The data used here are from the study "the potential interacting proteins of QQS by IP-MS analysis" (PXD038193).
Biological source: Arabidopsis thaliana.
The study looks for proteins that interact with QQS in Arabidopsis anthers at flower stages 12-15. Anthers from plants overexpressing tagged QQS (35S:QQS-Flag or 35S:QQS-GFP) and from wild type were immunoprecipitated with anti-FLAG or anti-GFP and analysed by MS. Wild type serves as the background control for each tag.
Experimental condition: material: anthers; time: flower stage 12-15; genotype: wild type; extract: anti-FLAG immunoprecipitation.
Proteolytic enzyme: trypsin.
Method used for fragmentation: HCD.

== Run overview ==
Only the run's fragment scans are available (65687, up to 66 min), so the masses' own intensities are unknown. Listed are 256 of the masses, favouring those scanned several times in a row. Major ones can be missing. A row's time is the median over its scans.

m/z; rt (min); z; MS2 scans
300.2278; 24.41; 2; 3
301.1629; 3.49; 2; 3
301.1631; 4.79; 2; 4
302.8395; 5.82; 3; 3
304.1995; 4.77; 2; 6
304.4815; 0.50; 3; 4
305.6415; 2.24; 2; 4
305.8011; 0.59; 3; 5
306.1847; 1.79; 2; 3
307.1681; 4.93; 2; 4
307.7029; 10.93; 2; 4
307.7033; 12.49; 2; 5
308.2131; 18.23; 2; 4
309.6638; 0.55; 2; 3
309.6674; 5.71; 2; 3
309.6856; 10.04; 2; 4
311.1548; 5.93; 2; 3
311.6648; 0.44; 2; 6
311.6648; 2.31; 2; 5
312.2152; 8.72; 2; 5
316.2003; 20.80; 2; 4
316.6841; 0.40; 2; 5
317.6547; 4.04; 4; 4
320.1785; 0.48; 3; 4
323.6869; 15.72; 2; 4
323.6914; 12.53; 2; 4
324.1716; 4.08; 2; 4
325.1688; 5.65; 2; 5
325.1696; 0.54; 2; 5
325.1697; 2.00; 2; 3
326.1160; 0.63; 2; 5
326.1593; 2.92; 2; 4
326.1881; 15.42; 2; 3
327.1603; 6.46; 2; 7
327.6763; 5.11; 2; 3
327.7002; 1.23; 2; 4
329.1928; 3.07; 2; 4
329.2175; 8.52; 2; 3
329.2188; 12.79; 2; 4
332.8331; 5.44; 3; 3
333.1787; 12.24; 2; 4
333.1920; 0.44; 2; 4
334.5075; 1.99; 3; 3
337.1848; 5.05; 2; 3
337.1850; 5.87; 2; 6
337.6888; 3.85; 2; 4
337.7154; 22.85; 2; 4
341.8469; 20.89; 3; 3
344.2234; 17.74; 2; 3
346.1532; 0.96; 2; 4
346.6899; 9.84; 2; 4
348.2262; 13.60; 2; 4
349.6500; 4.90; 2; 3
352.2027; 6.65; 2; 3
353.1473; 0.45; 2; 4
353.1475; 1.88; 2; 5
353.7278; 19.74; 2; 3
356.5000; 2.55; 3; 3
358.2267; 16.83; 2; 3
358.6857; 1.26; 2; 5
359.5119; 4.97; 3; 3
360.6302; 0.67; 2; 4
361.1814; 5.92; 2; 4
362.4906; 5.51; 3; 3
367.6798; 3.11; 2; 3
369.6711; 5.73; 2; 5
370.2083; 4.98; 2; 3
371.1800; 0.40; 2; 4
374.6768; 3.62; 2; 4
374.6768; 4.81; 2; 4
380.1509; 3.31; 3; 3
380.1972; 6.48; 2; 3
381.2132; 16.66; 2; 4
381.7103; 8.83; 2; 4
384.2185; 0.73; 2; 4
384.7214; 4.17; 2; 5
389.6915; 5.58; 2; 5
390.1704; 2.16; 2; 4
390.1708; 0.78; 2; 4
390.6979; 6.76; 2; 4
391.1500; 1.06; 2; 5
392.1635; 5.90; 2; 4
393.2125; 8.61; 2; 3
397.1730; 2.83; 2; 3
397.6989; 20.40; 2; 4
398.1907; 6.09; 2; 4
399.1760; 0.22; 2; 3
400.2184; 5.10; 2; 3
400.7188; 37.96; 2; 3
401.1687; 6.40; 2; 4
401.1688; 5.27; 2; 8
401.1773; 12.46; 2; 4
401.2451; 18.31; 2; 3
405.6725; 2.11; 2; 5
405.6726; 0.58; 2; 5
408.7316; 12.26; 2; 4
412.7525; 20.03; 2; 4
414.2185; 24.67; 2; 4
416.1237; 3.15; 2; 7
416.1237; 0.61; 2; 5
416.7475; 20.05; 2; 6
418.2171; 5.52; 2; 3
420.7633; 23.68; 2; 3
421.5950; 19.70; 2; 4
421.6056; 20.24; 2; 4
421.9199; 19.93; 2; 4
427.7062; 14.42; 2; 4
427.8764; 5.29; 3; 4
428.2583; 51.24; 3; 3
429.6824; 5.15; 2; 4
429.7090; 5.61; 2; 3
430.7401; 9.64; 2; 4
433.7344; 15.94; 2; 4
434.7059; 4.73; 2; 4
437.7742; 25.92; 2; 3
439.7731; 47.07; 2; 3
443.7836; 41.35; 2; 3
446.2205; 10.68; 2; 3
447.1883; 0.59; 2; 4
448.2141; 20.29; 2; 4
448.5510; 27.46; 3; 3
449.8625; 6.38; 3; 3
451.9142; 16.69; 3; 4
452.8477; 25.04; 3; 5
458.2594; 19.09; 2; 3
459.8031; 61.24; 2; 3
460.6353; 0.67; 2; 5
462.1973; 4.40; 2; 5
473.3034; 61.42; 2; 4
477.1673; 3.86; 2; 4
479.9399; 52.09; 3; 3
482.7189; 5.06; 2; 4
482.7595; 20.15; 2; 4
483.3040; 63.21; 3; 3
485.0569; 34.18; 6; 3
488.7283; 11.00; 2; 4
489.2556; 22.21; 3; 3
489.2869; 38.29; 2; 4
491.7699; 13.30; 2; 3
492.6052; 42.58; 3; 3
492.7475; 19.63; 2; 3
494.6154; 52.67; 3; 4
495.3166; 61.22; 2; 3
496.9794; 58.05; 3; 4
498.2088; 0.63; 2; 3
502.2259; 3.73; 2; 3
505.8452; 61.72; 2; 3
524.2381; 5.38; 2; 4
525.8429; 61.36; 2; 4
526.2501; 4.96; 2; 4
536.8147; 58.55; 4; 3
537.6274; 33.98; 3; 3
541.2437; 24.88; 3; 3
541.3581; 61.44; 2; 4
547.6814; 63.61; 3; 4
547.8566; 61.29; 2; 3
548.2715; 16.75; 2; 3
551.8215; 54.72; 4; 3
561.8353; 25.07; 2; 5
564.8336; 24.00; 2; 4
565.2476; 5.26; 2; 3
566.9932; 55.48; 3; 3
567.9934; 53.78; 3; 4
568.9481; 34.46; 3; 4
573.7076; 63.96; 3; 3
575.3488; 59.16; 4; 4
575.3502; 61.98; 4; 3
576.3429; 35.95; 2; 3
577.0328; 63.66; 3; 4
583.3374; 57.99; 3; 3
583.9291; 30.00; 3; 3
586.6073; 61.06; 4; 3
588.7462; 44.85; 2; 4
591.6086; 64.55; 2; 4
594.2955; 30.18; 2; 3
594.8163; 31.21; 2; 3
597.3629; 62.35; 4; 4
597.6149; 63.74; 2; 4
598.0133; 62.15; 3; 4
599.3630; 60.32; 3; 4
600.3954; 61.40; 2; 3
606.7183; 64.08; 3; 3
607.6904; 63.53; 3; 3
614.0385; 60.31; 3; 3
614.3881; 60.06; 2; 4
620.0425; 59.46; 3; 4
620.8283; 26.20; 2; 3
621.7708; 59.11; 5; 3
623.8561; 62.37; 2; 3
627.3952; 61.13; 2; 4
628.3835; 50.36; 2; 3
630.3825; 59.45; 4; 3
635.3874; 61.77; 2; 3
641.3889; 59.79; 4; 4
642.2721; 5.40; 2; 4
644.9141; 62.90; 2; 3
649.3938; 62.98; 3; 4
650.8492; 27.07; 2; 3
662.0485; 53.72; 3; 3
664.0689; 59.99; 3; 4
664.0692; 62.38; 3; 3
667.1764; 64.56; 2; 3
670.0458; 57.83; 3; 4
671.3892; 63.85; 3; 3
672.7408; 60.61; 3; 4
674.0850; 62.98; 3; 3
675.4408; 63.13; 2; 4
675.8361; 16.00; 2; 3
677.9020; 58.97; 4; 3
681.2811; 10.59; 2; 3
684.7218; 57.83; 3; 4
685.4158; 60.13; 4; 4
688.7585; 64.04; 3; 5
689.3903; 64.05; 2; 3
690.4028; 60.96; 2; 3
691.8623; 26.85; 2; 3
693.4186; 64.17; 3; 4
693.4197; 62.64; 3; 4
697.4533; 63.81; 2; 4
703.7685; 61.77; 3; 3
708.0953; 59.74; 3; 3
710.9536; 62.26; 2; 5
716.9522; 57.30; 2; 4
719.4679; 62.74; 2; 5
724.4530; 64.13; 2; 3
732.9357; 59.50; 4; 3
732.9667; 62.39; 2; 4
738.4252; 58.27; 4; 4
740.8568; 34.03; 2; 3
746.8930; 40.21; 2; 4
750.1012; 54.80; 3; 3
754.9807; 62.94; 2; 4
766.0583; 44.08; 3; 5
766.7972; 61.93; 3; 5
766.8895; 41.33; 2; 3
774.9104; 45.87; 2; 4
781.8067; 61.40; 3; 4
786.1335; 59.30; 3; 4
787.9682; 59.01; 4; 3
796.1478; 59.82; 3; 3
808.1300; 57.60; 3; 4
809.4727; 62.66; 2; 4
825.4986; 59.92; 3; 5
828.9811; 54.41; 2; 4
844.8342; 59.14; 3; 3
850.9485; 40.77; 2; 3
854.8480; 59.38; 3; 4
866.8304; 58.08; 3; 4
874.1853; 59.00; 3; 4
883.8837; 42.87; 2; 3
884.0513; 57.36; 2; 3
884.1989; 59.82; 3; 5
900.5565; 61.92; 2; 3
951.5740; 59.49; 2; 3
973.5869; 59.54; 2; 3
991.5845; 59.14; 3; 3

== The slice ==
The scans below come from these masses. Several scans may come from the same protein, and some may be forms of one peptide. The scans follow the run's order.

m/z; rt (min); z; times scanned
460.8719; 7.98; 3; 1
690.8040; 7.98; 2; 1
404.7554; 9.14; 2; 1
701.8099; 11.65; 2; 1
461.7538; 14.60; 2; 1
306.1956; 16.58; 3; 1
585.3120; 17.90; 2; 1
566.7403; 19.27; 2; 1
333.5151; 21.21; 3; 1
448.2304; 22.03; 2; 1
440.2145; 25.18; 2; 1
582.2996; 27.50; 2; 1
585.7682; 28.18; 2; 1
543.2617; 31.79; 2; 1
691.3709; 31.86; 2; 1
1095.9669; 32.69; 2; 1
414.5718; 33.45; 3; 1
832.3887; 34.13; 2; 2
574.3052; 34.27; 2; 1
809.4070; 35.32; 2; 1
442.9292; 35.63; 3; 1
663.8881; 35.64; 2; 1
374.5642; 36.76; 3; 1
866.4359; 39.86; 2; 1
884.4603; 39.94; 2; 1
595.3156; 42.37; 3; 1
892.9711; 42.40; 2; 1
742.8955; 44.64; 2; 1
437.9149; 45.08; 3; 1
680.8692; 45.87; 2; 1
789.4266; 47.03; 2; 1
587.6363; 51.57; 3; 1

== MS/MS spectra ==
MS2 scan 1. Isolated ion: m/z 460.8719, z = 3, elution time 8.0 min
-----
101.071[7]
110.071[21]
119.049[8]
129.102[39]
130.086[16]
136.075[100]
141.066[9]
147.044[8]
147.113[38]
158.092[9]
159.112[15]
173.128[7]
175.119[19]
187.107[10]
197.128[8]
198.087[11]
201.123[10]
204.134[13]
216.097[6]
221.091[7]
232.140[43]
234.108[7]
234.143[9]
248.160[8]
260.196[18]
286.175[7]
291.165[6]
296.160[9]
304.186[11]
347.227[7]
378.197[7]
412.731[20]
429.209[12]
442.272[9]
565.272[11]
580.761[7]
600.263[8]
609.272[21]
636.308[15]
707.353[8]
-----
Candidates:
1. YGSTDHDNLSSGK | 0.99
Source protein: Clathrin interactor EPSIN 1 (EPSIN1, Q8VY07)
Peak annotations: y1 = 147.113, y2 = 204.134, y3 = 291.165, y4 = 378.197, y8²⁺ = 429.209, y11²⁺ = 580.761, y12²⁺ = 609.272, b2 = 221.091, y1-H2O = 129.102, y1-NH3 = 130.086, y2-NH3 = 187.107, y12-H2O²⁺ = 600.263, LS-CO internal = 173.128, LS internal = 201.123, immonium H = 110.071, immonium Y = 136.075

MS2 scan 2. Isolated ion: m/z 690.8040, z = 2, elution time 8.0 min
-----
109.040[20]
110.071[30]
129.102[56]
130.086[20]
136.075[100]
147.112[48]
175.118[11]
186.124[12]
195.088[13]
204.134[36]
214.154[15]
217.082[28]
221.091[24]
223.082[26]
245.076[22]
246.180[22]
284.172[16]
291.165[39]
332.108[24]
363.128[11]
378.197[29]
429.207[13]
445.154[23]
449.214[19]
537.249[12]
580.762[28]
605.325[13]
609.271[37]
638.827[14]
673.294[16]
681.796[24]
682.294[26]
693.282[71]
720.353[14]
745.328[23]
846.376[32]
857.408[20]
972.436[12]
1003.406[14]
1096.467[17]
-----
The same neutral mass as scan 1, in a different charge state and at about the same time. Recurring here: that scan's b2, y1, y2, y3, y4, y8²⁺, y11²⁺ and y12²⁺.
Candidates:
1. YGSTDHDNLSSGK | 0.99
Source protein: Clathrin interactor EPSIN 1 (EPSIN1, Q8VY07)
Peak annotations: y1 = 147.112, y2 = 204.134, y3 = 291.165, y4 = 378.197, y6 = 605.325, y7 = 720.353, y8 = 857.408, y8²⁺ = 429.207, y9 = 972.436, y10²⁺ = 537.249, y11²⁺ = 580.762, y12²⁺ = 609.271, b2 = 221.091, b9 = 1003.406, y1-H2O = 129.102, y1-NH3 = 130.086, y2-H2O = 186.124, parent-H2O²⁺ = 681.796, parent-NH3²⁺ = 682.294, TD internal = 217.082, immonium H = 110.071, immonium Y = 136.075

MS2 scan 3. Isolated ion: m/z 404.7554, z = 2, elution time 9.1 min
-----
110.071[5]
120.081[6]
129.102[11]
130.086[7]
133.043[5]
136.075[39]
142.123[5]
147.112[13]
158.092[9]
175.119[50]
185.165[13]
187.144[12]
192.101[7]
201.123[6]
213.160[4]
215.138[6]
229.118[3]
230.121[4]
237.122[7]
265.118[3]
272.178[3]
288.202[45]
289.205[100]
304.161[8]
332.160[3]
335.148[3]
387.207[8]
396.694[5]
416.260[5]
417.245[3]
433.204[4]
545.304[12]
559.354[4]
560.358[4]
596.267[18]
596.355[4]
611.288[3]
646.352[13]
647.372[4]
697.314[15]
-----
Candidates:
1. LVLQAHK | 0.40
2. IVLQAHK | 0.40
Leucine and isoleucine cannot be told apart here.
Source protein: At1g13730 (At1g13730, Q9LMX6), if the peptide is right
Peak annotations under the best match: y1 = 147.112, y5 = 596.355, b2 = 213.160, y1-H2O = 129.102, y1-NH3 = 130.086, a2 = 185.165, immonium H = 110.071

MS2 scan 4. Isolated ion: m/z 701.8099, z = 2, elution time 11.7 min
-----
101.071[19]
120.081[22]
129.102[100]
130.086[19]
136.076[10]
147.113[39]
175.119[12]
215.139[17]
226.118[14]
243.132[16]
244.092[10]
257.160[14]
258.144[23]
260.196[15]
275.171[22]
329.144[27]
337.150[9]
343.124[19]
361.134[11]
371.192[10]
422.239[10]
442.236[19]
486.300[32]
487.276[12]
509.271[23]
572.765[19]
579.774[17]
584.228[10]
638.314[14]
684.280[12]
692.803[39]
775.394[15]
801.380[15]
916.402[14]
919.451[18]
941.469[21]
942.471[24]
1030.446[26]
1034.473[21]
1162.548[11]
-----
Candidates:
1. EDKNDYESFQK | 0.99
Source protein: Clathrin interactor EPSIN 1 (EPSIN1, Q8VY07)
Peak annotations: y1 = 147.113, y2 = 275.171, y3 = 422.239, y4 = 509.271, y5 = 638.314, y6 = 801.380, y7 = 916.402, y8 = 1030.446, y9²⁺ = 579.774, y1-H2O = 129.102, y1-NH3 = 130.086, y2-H2O = 257.160, y2-NH3 = 258.144, b5-H2O = 584.228, parent-H2O²⁺ = 692.803, immonium Q = 101.071, immonium F = 120.081, immonium Y = 136.076

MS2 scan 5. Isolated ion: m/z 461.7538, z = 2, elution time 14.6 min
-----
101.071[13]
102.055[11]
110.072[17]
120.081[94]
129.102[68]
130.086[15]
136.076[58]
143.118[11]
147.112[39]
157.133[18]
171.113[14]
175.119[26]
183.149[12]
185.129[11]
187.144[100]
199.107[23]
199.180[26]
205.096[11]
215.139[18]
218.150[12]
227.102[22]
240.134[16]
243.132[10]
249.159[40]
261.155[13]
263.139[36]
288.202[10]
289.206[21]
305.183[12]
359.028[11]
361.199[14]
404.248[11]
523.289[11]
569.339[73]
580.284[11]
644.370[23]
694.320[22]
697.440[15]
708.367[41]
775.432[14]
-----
Candidates:
1. FGTNVVSAK | 0.99
Source protein: AP-2 complex subunit alpha-2 (ALPHAC-AD, Q8LPK4)
Peak annotations: y1 = 147.112, y2 = 218.150, y3 = 305.183, y4 = 404.248, y8 = 775.432, b2 = 205.096, y1-H2O = 129.102, y1-NH3 = 130.086, immonium F = 120.081

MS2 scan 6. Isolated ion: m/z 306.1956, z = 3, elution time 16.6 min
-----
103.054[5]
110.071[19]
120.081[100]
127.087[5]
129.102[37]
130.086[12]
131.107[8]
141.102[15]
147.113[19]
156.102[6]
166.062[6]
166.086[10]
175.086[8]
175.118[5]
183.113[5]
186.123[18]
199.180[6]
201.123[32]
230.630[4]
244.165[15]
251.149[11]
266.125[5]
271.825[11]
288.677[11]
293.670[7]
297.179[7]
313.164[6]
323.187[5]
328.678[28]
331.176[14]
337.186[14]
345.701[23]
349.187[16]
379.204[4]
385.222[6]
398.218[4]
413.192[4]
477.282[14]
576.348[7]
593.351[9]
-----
Candidates:
1. ILPPAHLR | 0.40
Source protein: AP-2 complex subunit alpha-2 (ALPHAC-AD, Q8LPK4) (or a close relative), if the peptide is right
Peak annotations: y1 = 175.118, y5 = 593.351, y5²⁺ = 297.179, y6²⁺ = 345.701, y6-NH3²⁺ = 337.186, a2 = 199.180, immonium H = 110.071

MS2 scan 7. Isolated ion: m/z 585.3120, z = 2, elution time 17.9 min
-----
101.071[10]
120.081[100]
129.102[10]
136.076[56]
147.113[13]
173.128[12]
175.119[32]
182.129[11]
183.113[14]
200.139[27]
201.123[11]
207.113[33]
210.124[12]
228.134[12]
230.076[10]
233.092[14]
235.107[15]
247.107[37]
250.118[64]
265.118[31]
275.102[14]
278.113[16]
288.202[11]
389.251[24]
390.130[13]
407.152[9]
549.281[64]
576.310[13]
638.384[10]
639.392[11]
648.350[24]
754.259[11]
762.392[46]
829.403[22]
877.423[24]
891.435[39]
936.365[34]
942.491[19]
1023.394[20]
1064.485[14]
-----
Candidates:
1. QVIGPDENGLK | 0.90
Source protein: Eukaryotic translation initiation factor 3 subunit G (AT9943_LOCUS10712, A0A7G2EKT1)
Peak annotations: y1 = 147.113, y8 = 829.403, y9 = 942.491, b2 = 228.134, y1-H2O = 129.102, b2-H2O = 210.124, a1 = 101.071, a2 = 200.139, parent-H2O²⁺ = 576.310
Likely also present: NYENVC[Carbamidomethyl]TLR (2+, m/z 584.77): y1 = 175.119, b2 = 278.113, y2 = 288.202, y3 = 389.251, y4 = 549.281, y5 = 648.350, y6 = 762.392, y7 = 891.435

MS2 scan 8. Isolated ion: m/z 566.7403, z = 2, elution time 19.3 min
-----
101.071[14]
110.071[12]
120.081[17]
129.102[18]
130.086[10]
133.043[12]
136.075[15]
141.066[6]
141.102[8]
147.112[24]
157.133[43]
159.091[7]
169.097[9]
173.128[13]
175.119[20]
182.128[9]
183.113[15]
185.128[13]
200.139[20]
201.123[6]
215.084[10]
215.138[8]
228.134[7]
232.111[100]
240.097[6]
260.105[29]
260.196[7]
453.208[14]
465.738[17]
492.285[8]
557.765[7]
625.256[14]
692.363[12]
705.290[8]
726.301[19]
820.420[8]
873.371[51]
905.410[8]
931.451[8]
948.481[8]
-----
Candidates:
1. C[Carbamidomethyl]VFTGDYDR | 0.99
Source protein: 3-dehydroquinate synthase, chloroplastic (DHQS, Q8VYV7)
Peak annotations: y1 = 175.119, y3 = 453.208, y5 = 625.256, y6 = 726.301, y7 = 873.371, b2 = 260.105, a1 = 133.043, a2 = 232.111, immonium F = 120.081, immonium Y = 136.075

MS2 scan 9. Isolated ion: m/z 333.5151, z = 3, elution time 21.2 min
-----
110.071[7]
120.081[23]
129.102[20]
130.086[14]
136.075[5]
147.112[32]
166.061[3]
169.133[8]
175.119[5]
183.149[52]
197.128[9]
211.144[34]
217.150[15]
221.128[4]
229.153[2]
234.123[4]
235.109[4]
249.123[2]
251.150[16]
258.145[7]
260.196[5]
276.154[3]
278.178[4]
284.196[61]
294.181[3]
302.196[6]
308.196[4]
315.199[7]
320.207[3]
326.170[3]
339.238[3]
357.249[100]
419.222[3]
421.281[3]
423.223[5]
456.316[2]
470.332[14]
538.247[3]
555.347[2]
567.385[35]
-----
Candidates:
1. LHPIDFEK | 0.99
Source protein: Uroporphyrinogen decarboxylase 1, chloroplastic (HEME1, Q93ZB6)
Peak annotations: y1 = 147.112, y2 = 276.154, y3 = 423.223, y4 = 538.247, y5²⁺ = 326.170, b2 = 251.150, y1-H2O = 129.102, y1-NH3 = 130.086, y2-H2O = 258.145, a3 = 320.207, immonium H = 110.071, immonium F = 120.081

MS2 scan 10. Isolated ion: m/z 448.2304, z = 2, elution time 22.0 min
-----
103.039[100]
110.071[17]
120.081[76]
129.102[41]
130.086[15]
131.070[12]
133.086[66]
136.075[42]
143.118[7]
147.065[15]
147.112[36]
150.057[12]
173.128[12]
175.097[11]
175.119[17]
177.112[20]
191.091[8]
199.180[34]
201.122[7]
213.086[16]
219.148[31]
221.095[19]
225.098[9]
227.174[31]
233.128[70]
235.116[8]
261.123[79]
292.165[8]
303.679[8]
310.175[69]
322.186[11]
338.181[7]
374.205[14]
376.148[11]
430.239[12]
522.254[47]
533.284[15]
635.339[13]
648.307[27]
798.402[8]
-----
Candidates:
1. PYIPDYK | 0.99
Source protein: 3-ketoacyl-CoA synthase 10 (FDH, Q570B4)
Peak annotations: y1 = 147.112, y2 = 310.175, y4 = 522.254, y5 = 635.339, y6 = 798.402, b2 = 261.123, b3 = 374.205, y1-H2O = 129.102, y1-NH3 = 130.086, y2-H2O = 292.165, a2 = 233.128, PDY internal = 376.148, immonium Y = 136.075

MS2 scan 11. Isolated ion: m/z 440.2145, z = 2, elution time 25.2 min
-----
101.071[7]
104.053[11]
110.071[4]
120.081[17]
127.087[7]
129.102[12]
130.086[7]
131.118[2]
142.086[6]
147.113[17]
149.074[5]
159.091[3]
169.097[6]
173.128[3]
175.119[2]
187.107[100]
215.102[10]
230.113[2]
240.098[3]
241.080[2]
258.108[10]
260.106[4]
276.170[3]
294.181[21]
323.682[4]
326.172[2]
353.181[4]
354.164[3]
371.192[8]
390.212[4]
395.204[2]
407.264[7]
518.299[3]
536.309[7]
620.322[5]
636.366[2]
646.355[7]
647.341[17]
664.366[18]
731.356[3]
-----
Candidates:
1. MQMVGWK | 0.85
Source protein: Mitochondrial adenine nucleotide transporter ADNT1 (ADNT1, O04619)
Peak annotations: y1 = 147.113, y3 = 390.212, y5 = 620.322, b2 = 260.106, y1-H2O = 129.102, y1-NH3 = 130.086, y6-NH3 = 731.356, immonium Q = 101.071, immonium M = 104.053, immonium W = 159.091

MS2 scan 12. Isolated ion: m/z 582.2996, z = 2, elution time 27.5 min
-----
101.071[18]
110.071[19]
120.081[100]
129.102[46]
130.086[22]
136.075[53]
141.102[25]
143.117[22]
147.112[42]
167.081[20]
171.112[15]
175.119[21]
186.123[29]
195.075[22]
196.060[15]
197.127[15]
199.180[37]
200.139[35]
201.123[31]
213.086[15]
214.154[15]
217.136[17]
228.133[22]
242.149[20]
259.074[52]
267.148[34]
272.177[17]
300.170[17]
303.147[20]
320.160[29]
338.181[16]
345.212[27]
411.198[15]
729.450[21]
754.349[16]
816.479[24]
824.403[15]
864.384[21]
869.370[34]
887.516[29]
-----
Candidates:
1. EM[Oxidation]ASGLAEVIK | 0.90
Source protein: 3-dehydroquinate synthase, chloroplastic (DHQS, Q8VYV7)
Peak annotations: y1 = 147.112, y7 = 729.450, y8 = 816.479, y9 = 887.516, y1-H2O = 129.102, y1-NH3 = 130.086, b2-CH4SO = 213.086, b2-H2O = 259.074

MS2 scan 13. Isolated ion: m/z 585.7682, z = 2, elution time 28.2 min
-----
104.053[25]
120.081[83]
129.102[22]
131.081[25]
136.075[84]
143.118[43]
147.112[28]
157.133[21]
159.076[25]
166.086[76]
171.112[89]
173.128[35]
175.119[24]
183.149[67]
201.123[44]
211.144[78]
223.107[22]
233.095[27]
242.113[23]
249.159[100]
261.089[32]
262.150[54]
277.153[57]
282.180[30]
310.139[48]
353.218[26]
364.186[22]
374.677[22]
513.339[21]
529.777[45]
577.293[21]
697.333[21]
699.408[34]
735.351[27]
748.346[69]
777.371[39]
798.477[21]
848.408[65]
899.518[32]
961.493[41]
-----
Candidates:
1. SATYPMDMVR | 0.55
Source protein: Mitochondrial adenine nucleotide transporter ADNT1 (ADNT1, O04619), if the peptide is right
Peak annotations: y1 = 175.119, y6 = 748.346, y6²⁺ = 374.677, b2 = 159.076, b3-H2O = 242.113, a2 = 131.081, immonium M = 104.053, immonium Y = 136.075

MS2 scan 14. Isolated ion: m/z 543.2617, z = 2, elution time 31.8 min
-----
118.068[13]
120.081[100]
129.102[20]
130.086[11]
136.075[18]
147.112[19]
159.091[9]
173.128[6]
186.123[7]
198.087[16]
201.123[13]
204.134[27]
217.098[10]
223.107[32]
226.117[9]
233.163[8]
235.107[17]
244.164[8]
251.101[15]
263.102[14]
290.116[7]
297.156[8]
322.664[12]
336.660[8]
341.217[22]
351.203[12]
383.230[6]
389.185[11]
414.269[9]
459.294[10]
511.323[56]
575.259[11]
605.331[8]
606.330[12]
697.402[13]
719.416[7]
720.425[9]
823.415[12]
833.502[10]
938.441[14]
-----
Candidates:
1. FDEETLGFK | 0.98
Source protein: 3-ketoacyl-CoA synthase 10 (FDH, Q570B4)
Peak annotations: y1 = 147.112, y3 = 351.203, y7 = 823.415, y8 = 938.441, b2 = 263.102, y1-H2O = 129.102, y1-NH3 = 130.086, a2 = 235.107, immonium F = 120.081

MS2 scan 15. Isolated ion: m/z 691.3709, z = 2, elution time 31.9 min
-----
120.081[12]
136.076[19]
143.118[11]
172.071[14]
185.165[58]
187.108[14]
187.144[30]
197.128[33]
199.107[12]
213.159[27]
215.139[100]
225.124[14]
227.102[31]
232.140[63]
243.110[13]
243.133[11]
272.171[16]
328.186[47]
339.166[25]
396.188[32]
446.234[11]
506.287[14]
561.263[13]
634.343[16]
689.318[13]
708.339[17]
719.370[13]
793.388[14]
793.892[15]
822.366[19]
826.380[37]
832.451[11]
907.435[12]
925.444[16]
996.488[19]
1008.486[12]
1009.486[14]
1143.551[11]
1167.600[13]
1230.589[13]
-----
Candidates:
1. TIATYIVEGGTTR | 0.55
Source protein: Uroporphyrinogen decarboxylase 1, chloroplastic (HEME1, Q93ZB6), if the peptide is right
Peak annotations: y7 = 719.370, y8 = 832.451, y11 = 1167.600, b2 = 215.139, b2-H2O = 197.128, a2 = 187.144, immonium Y = 136.076

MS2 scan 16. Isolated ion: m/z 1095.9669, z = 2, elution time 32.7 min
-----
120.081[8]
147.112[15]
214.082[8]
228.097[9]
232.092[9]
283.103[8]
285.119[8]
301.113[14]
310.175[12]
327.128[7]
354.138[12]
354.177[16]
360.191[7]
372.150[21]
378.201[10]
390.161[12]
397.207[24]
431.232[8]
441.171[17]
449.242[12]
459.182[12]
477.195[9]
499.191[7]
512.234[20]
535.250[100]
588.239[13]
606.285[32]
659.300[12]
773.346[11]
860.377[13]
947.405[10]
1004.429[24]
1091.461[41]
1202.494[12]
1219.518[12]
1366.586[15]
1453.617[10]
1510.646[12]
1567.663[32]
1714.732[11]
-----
Candidates:
1. SGSSASFGGSFQSGSSNFDSYK | 0.99
Source protein: Clathrin interactor EPSIN 1 (EPSIN1, Q8VY07)
Peak annotations: y1 = 147.112, y2 = 310.175, y3 = 397.207, y4 = 512.234, y5 = 659.300, y6 = 773.346, y7 = 860.377, y8 = 947.405, y9 = 1004.429, y10 = 1091.461, y11 = 1219.518, y12 = 1366.586, y13 = 1453.617, y14 = 1510.646, y15 = 1567.663, y16 = 1714.732, b3 = 232.092, b5 = 390.161, b6 = 477.195, y11-NH3 = 1202.494, b3-H2O = 214.082, b4-H2O = 301.113, b5-H2O = 372.150, b6-H2O = 459.182, immonium F = 120.081

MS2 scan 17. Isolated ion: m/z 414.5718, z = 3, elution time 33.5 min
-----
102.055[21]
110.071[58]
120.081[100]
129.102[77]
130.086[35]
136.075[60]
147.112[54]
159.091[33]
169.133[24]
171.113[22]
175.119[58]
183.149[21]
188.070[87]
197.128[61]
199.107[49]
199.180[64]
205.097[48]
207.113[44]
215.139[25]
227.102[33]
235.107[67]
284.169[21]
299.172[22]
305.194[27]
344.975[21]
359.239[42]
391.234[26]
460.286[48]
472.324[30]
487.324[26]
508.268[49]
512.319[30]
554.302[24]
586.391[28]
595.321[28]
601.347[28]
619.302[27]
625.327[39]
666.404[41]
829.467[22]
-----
Candidates:
1. ILGEYGHLLAR | 0.99
Source protein: AP-2 complex subunit alpha-2 (ALPHAC-AD, Q8LPK4) (or a close relative)
Peak annotations: y1 = 175.119, y3 = 359.239, y4 = 472.324, y5²⁺ = 305.194, y6 = 666.404, y7 = 829.467, y9²⁺ = 508.268, a2 = 199.180, immonium E = 102.055, immonium H = 110.071, immonium Y = 136.075

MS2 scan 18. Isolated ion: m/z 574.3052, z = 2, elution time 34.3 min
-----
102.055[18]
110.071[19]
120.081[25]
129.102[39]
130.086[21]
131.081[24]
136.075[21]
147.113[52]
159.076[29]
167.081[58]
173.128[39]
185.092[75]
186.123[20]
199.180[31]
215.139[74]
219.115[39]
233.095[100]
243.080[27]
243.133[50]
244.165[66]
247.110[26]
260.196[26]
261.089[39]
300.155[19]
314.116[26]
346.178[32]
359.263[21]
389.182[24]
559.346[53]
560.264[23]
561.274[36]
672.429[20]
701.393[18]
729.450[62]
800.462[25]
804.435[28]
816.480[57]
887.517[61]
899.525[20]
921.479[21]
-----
Relative to scan 12, the neutral mass is about 15.99 Da lighter. Recurring here: that scan's y1, y7, y8 and y9.
Candidates:
1. EMASGLAEVIK | 0.99
Source protein: 3-dehydroquinate synthase, chloroplastic (DHQS, Q8VYV7)
Peak annotations: y1 = 147.113, y2 = 260.196, y3 = 359.263, y5 = 559.346, y6 = 672.429, y7 = 729.450, y8 = 816.480, y9 = 887.517, b2 = 261.089, y1-H2O = 129.102, y1-NH3 = 130.086, b2-H2O = 243.080, b3-H2O = 314.116, a1 = 102.055, a2 = 233.095, AEV internal = 300.155

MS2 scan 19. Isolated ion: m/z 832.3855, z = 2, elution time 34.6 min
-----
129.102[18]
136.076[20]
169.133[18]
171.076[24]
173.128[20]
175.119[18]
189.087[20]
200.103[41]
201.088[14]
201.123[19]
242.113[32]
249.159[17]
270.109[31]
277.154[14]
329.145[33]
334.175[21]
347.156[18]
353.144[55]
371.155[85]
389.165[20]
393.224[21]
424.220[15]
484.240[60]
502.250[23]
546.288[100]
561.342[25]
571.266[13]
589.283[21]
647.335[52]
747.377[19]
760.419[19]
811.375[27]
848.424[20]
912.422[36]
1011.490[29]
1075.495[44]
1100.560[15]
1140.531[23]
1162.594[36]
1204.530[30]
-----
Candidates:
1. STASLEYTGM[Oxidation]VDAFR | 0.99
Source protein: Mitochondrial adenine nucleotide transporter ADNT1 (ADNT1, O04619)
Peak annotations: y1 = 175.119, y3 = 393.224, y7 = 811.375, y8 = 912.422, y9 = 1075.495, y10 = 1204.530, b2 = 189.087, b4 = 347.156, b6 = 589.283, y7-CH4SO = 747.377, y8-CH4SO = 848.424, y9-CH4SO = 1011.490, y10-CH4SO = 1140.531, b2-H2O = 171.076, b3-H2O = 242.113, b4-H2O = 329.145, b6-H2O = 571.266, immonium Y = 136.076

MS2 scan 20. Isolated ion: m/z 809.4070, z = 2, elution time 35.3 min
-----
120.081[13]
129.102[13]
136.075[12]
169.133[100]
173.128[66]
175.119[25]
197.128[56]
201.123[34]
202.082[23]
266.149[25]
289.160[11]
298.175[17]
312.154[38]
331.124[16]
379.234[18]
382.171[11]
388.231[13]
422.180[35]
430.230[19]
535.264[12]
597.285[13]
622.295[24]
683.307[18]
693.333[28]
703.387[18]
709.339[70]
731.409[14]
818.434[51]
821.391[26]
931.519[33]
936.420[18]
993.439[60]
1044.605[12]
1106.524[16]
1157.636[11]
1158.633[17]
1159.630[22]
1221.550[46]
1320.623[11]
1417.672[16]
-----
Candidates:
1. SNEQDLLSTEIVNR | 0.99
Source protein: 3-ketoacyl-CoA synthase 10 (FDH, Q570B4)
Peak annotations: y1 = 175.119, y2 = 289.160, y3 = 388.231, y6 = 731.409, y7 = 818.434, y8 = 931.519, y9 = 1044.605, y10 = 1159.630, b2 = 202.082, b3 = 331.124

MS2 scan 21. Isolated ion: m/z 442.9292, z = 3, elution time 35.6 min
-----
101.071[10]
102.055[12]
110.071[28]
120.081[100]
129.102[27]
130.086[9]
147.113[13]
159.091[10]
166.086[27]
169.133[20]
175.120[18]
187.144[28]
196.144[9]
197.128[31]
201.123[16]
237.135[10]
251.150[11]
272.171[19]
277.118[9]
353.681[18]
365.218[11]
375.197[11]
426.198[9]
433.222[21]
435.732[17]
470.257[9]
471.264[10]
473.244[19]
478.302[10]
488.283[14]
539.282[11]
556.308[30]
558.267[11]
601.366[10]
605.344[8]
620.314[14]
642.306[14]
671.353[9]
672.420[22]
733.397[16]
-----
Candidates:
1. KAENIVALLNNK | 0.90
Source protein: Clathrin interactor EPSIN 1 (EPSIN1, Q8VY07)
Peak annotations: y1 = 147.113, y3 = 375.197, y4 = 488.283, y5 = 601.366, b5 = 556.308, y1-H2O = 129.102, y1-NH3 = 130.086, b4-NH3 = 426.198, b5-NH3 = 539.282, immonium E = 102.055

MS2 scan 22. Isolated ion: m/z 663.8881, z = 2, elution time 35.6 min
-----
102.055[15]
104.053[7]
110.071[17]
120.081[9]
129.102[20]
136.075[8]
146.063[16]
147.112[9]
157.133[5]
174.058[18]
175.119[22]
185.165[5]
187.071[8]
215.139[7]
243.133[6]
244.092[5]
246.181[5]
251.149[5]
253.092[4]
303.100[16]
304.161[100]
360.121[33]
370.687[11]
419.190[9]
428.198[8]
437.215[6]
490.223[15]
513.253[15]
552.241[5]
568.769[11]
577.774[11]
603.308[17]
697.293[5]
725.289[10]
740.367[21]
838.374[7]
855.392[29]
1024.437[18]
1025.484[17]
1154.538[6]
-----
Candidates:
1. KAENIVALLNNK | 0.60
Source protein: Clathrin interactor EPSIN 1 (EPSIN1, Q8VY07), if the peptide is right
Peak annotations: y1 = 147.112, y1-H2O = 129.102, immonium E = 102.055

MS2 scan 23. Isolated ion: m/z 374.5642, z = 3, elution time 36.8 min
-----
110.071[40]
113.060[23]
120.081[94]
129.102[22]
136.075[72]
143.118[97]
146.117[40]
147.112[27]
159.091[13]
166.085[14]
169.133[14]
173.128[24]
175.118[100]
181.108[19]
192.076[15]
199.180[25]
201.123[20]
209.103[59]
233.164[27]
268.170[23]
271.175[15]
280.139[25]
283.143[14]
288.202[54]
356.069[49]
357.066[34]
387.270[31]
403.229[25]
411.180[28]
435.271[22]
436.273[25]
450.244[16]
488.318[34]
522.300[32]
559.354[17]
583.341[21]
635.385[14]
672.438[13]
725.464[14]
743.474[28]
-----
Candidates:
1. GIAHALATVLR | 0.99
Source protein: Mitochondrial adenine nucleotide transporter ADNT1 (ADNT1, O04619)
Peak annotations: y1 = 175.118, y2 = 288.202, y3 = 387.270, y4 = 488.318, y5 = 559.354, y6 = 672.438, y7 = 743.474, b5 = 450.244, y2-NH3 = 271.175, y7-H2O = 725.464, a2 = 143.118, AHA internal = 280.139, immonium H = 110.071

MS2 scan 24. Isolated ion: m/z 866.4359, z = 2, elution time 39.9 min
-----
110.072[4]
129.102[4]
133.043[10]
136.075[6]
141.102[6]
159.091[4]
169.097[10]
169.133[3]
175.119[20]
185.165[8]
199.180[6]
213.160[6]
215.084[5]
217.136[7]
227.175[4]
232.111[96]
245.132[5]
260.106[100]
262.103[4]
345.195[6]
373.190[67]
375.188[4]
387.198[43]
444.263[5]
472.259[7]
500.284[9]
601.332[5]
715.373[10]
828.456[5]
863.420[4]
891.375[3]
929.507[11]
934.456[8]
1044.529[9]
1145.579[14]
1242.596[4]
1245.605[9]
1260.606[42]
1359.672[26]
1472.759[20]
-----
Candidates:
1. C[Carbamidomethyl]VLVDTDTLNTLPDR | 0.99
Source protein: 3-dehydroquinate synthase, chloroplastic (DHQS, Q8VYV7)
Peak annotations: y1 = 175.119, y3 = 387.198, y4 = 500.284, y5 = 601.332, y6 = 715.373, y7 = 828.456, y8 = 929.507, y9 = 1044.529, y10 = 1145.579, y11 = 1260.606, y12 = 1359.672, y13 = 1472.759, b2 = 260.106, b3 = 373.190, b4 = 472.259, y11-H2O = 1242.596, a1 = 133.043, a2 = 232.111, a3 = 345.195, a4 = 444.263, VL-CO internal = 185.165, VL internal = 213.160

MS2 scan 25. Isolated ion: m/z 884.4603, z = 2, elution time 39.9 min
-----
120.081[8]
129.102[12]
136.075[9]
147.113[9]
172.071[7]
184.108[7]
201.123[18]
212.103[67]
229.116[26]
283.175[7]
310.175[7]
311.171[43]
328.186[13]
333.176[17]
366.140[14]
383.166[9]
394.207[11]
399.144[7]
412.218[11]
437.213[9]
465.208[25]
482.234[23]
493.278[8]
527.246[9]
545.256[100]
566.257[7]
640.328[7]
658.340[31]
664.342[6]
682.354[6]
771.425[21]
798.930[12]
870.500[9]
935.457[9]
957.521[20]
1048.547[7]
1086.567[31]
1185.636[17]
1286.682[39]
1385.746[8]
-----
Candidates:
1. GNPNVTVESVILPDGEK | 0.99
Source protein: 3-dehydroquinate synthase, chloroplastic (DHQS, Q8VYV7)
Peak annotations: y1 = 147.113, y3 = 333.176, y5 = 545.256, y6 = 658.340, y7 = 771.425, y8 = 870.500, y9 = 957.521, y10 = 1086.567, y11 = 1185.636, y12 = 1286.682, y13 = 1385.746, y15²⁺ = 798.930, b2 = 172.071, b4 = 383.166, b5 = 482.234, b7 = 682.354, y1-H2O = 129.102, y5-H2O = 527.246, y6-H2O = 640.328, b4-NH3 = 366.140, b5-NH3 = 465.208, b6-NH3 = 566.257, b7-H2O = 664.342, NP-CO internal = 184.108, VT internal = 201.123, NP internal = 212.103, VE internal = 229.116, PNV internal = 311.171, PNVT internal = 412.218

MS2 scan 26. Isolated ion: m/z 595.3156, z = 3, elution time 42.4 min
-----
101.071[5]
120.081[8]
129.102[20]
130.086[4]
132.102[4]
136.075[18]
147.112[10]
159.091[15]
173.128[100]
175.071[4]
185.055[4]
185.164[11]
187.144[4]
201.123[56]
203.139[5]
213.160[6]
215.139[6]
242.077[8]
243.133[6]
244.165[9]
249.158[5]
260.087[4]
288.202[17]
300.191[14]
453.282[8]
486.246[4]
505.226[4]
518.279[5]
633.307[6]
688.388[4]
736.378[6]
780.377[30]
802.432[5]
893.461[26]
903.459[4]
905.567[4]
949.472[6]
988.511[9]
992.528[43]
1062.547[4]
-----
Candidates:
1. DSGVLYEDPHIQIGIK | 0.60
Source protein: AP-2 complex subunit alpha-2 (ALPHAC-AD, Q8LPK4) (or a close relative), if the peptide is right
Peak annotations: y1 = 147.112, y8 = 905.567, y8²⁺ = 453.282, b3 = 260.087, y1-H2O = 129.102, y1-NH3 = 130.086, y3-NH3 = 300.191, b2-H2O = 185.055, b3-H2O = 242.077, a2 = 175.071, immonium Q = 101.071, immonium Y = 136.075

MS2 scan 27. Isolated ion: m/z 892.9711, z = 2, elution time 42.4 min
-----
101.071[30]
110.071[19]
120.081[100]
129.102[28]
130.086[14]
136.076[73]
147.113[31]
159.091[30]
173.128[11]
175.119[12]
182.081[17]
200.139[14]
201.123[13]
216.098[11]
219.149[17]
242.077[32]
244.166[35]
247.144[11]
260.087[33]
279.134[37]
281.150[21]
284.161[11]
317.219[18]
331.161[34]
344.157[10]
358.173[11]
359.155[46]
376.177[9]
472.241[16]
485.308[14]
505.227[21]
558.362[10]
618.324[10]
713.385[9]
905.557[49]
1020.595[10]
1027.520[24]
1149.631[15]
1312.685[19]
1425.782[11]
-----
Candidates:
1. DSGVLYEDPHIQIGIK picked at isotope +1 | 0.99
Source protein: AP-2 complex subunit alpha-2 (ALPHAC-AD, Q8LPK4) (or a close relative)
Peak annotations: y1 = 147.113, y3 = 317.219, y5 = 558.362, y8 = 905.557, y9 = 1020.595, y10 = 1149.631, y11 = 1312.685, y12 = 1425.782, y12²⁺ = 713.385, b3 = 260.087, b4 = 359.155, b5 = 472.241, y1-H2O = 129.102, y1-NH3 = 130.086, b3-H2O = 242.077, a4 = 331.161, immonium Q = 101.071, immonium H = 110.071, immonium Y = 136.076

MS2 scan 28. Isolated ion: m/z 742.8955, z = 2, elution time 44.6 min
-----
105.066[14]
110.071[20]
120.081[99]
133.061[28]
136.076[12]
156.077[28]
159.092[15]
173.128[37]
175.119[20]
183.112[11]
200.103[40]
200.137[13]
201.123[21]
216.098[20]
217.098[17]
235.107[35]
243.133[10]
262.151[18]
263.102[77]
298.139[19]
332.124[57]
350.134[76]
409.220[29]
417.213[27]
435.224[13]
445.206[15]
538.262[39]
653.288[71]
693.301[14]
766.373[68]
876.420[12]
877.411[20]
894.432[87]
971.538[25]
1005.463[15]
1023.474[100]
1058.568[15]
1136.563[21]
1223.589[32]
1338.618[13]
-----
Candidates:
1. AQVQSPLEVMNIR | 0.65
Source protein: AP-2 complex subunit alpha-2 (ALPHAC-AD, Q8LPK4) (or a close relative), if the peptide is right
Peak annotations: y1 = 175.119, y8 = 971.538, y9 = 1058.568, b2 = 200.103, b4-H2O = 409.220

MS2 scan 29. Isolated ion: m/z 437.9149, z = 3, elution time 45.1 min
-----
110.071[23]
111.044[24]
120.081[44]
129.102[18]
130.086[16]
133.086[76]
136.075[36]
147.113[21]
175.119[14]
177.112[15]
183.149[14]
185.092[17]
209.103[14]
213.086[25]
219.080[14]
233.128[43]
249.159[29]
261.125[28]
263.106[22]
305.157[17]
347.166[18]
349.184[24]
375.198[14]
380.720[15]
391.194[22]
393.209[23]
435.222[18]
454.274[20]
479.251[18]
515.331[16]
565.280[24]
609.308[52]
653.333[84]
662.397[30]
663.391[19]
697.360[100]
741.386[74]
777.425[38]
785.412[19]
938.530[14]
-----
Candidates:
1. PYIEEIIHAVK | 0.60
Source protein: Uroporphyrinogen decarboxylase 1, chloroplastic (HEME1, Q93ZB6), if the peptide is right
Peak annotations: y1 = 147.113, y4 = 454.274, y8 = 938.530, b2 = 261.125, y1-H2O = 129.102, y1-NH3 = 130.086, a2 = 233.128, immonium H = 110.071, immonium Y = 136.075

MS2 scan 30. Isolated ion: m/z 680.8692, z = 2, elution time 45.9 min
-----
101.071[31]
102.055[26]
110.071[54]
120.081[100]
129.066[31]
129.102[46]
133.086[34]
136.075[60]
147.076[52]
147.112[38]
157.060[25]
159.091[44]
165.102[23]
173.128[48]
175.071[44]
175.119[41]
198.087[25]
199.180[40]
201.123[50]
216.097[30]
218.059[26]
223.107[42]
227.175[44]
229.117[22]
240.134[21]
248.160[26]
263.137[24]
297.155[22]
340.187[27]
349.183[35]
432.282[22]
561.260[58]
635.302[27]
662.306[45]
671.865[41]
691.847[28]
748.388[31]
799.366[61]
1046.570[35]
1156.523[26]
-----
Candidates:
1. QSVSADDLLALTK | 0.90
Source protein: Exocyst complex component SEC5A (SEC5A, Q8S3U9)
Peak annotations: y1 = 147.112, y2 = 248.160, y4 = 432.282, y10 = 1046.570, b2 = 216.097, y1-H2O = 129.102, b2-H2O = 198.087, b3-H2O = 297.155, a1 = 101.071, parent-H2O²⁺ = 671.865
Likely also present: SSDGSILLIDEIHTPDSSR (3+, m/z 681.34): b2 = 175.071, y1 = 175.119, y3 = 349.183, y5 = 561.260, y6 = 662.306, y7 = 799.366, y10 = 1156.523

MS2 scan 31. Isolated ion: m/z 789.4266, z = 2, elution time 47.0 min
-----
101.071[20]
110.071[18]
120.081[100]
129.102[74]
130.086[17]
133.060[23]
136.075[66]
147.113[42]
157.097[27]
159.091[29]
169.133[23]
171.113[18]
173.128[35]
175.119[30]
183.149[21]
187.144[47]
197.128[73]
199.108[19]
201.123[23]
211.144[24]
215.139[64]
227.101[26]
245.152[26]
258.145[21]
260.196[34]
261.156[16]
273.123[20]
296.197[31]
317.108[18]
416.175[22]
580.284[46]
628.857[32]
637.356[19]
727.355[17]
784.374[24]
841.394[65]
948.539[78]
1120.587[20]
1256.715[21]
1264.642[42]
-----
Candidates:
1. LTVGSGDPTLTFELK | 0.99
Source protein: AP-2 complex subunit alpha-2 (ALPHAC-AD, Q8LPK4)
Peak annotations: y1 = 147.113, y2 = 260.196, y5 = 637.356, y8 = 948.539, y10 = 1120.587, y12 = 1264.642, b2 = 215.139, b8 = 727.355, y1-H2O = 129.102, y1-NH3 = 130.086, b2-H2O = 197.128, b3-H2O = 296.197, a2 = 187.144, VG internal = 157.097, PT-CO internal = 171.113, TV-CO internal = 173.128, PT internal = 199.108, TV internal = 201.123, TVG internal = 258.145, GSGD internal = 317.108, immonium F = 120.081

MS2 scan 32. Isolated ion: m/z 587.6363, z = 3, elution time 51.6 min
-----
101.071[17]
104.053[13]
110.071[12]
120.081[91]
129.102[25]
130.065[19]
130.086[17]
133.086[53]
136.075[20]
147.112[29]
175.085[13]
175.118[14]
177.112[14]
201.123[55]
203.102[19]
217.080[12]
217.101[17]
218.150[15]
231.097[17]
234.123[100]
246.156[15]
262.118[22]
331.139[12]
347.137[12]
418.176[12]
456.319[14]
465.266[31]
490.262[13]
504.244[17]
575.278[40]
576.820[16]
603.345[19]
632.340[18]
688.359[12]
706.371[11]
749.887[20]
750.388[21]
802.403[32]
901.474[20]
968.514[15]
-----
Candidates:
1. TESAAVSTIVNLAEEAR | 0.99
Source protein: Mitochondrial adenine nucleotide transporter ADNT1 (ADNT1, O04619)
Peak annotations: y1 = 175.118, y2 = 246.156, y4 = 504.244, y5 = 575.278, y6 = 688.359, y7 = 802.403, y8 = 901.474, b2 = 231.097, a2 = 203.102

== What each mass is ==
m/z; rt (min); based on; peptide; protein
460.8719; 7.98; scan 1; YGSTDHDNLSSGK; EPSIN1
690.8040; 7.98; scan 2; YGSTDHDNLSSGK; EPSIN1
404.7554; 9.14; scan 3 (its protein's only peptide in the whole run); LVLQAHK (only a guess); At1g13730 (Q9LMX6), if the peptide is right (rests on one peptide)
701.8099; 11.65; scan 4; EDKNDYESFQK; EPSIN1
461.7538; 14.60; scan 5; FGTNVVSAK; ALPHAC-AD
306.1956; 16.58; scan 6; ILPPAHLR (only a guess); ALPHAC-AD (or a close relative), if the peptide is right
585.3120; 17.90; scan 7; QVIGPDENGLK; Eukaryotic translation initiation factor 3 subunit G (A0A7G2EKT1)
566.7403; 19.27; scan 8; C[Carbamidomethyl]VFTGDYDR; DHQS
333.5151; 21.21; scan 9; LHPIDFEK; HEME1
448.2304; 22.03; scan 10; PYIPDYK; FDH
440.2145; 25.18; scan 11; MQMVGWK; ADNT1
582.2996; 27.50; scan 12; EM[Oxidation]ASGLAEVIK; DHQS
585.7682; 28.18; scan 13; SATYPMDMVR (uncertain); ADNT1, if the peptide is right
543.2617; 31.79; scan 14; FDEETLGFK; FDH
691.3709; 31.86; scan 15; TIATYIVEGGTTR (uncertain); HEME1, if the peptide is right
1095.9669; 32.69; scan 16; SGSSASFGGSFQSGSSNFDSYK; EPSIN1
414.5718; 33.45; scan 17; ILGEYGHLLAR; ALPHAC-AD (or a close relative)
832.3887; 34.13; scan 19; STASLEYTGM[Oxidation]VDAFR; ADNT1
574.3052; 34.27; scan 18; EMASGLAEVIK; DHQS
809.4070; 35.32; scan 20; SNEQDLLSTEIVNR; FDH
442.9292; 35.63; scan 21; KAENIVALLNNK; EPSIN1
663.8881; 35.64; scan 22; KAENIVALLNNK (uncertain); EPSIN1, if the peptide is right
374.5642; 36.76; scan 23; GIAHALATVLR; ADNT1
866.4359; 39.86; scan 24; C[Carbamidomethyl]VLVDTDTLNTLPDR; DHQS
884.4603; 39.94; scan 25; GNPNVTVESVILPDGEK; DHQS
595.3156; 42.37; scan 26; DSGVLYEDPHIQIGIK (uncertain); ALPHAC-AD (or a close relative), if the peptide is right
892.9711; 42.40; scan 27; DSGVLYEDPHIQIGIK picked at isotope +1; ALPHAC-AD (or a close relative)
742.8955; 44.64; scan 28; AQVQSPLEVMNIR (uncertain); ALPHAC-AD (or a close relative), if the peptide is right
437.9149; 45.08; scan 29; PYIEEIIHAVK (uncertain); HEME1, if the peptide is right
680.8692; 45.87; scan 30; QSVSADDLLALTK; SEC5A
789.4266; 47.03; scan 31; LTVGSGDPTLTFELK; ALPHAC-AD
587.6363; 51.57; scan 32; TESAAVSTIVNLAEEAR; ADNT1

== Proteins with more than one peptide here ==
- Scans 1, 2, 4, 16 and 21: 4 peptides of Clathrin interactor EPSIN 1 (EPSIN1, Q8VY07). These scans cover residues 134-145, 174-195, 201-211 and 232-244 of its 560 residues. Scan 22 may belong here too.
- Scans 5, 17, 27 and 31: 4 peptides of AP-2 complex subunit alpha-2 (ALPHAC-AD, Q8LPK4). These scans cover residues 492-502, 747-762, 838-846 and 950-964 of its 1013 residues. 2 of the peptides could also come from a close relative. Scans 6, 26 and 28 may belong here too.
- Scans 8, 12, 18, 24 and 25: 4 peptides of 3-dehydroquinate synthase, chloroplastic (DHQS, Q8VYV7). These scans cover residues 137-153, 241-266 and 421-429 of its 442 residues.
- Scans 10, 14 and 20: 3 peptides of 3-ketoacyl-CoA synthase 10 (FDH, Q570B4). These scans cover residues 4-17, 152-160 and 435-441 of its 550 residues.
- Scans 11, 19, 23 and 32: 4 peptides of Mitochondrial adenine nucleotide transporter ADNT1 (ADNT1, O04619). These scans cover residues 9-25, 182-192, 272-278 and 290-304 of its 352 residues. Scan 13 may belong here too.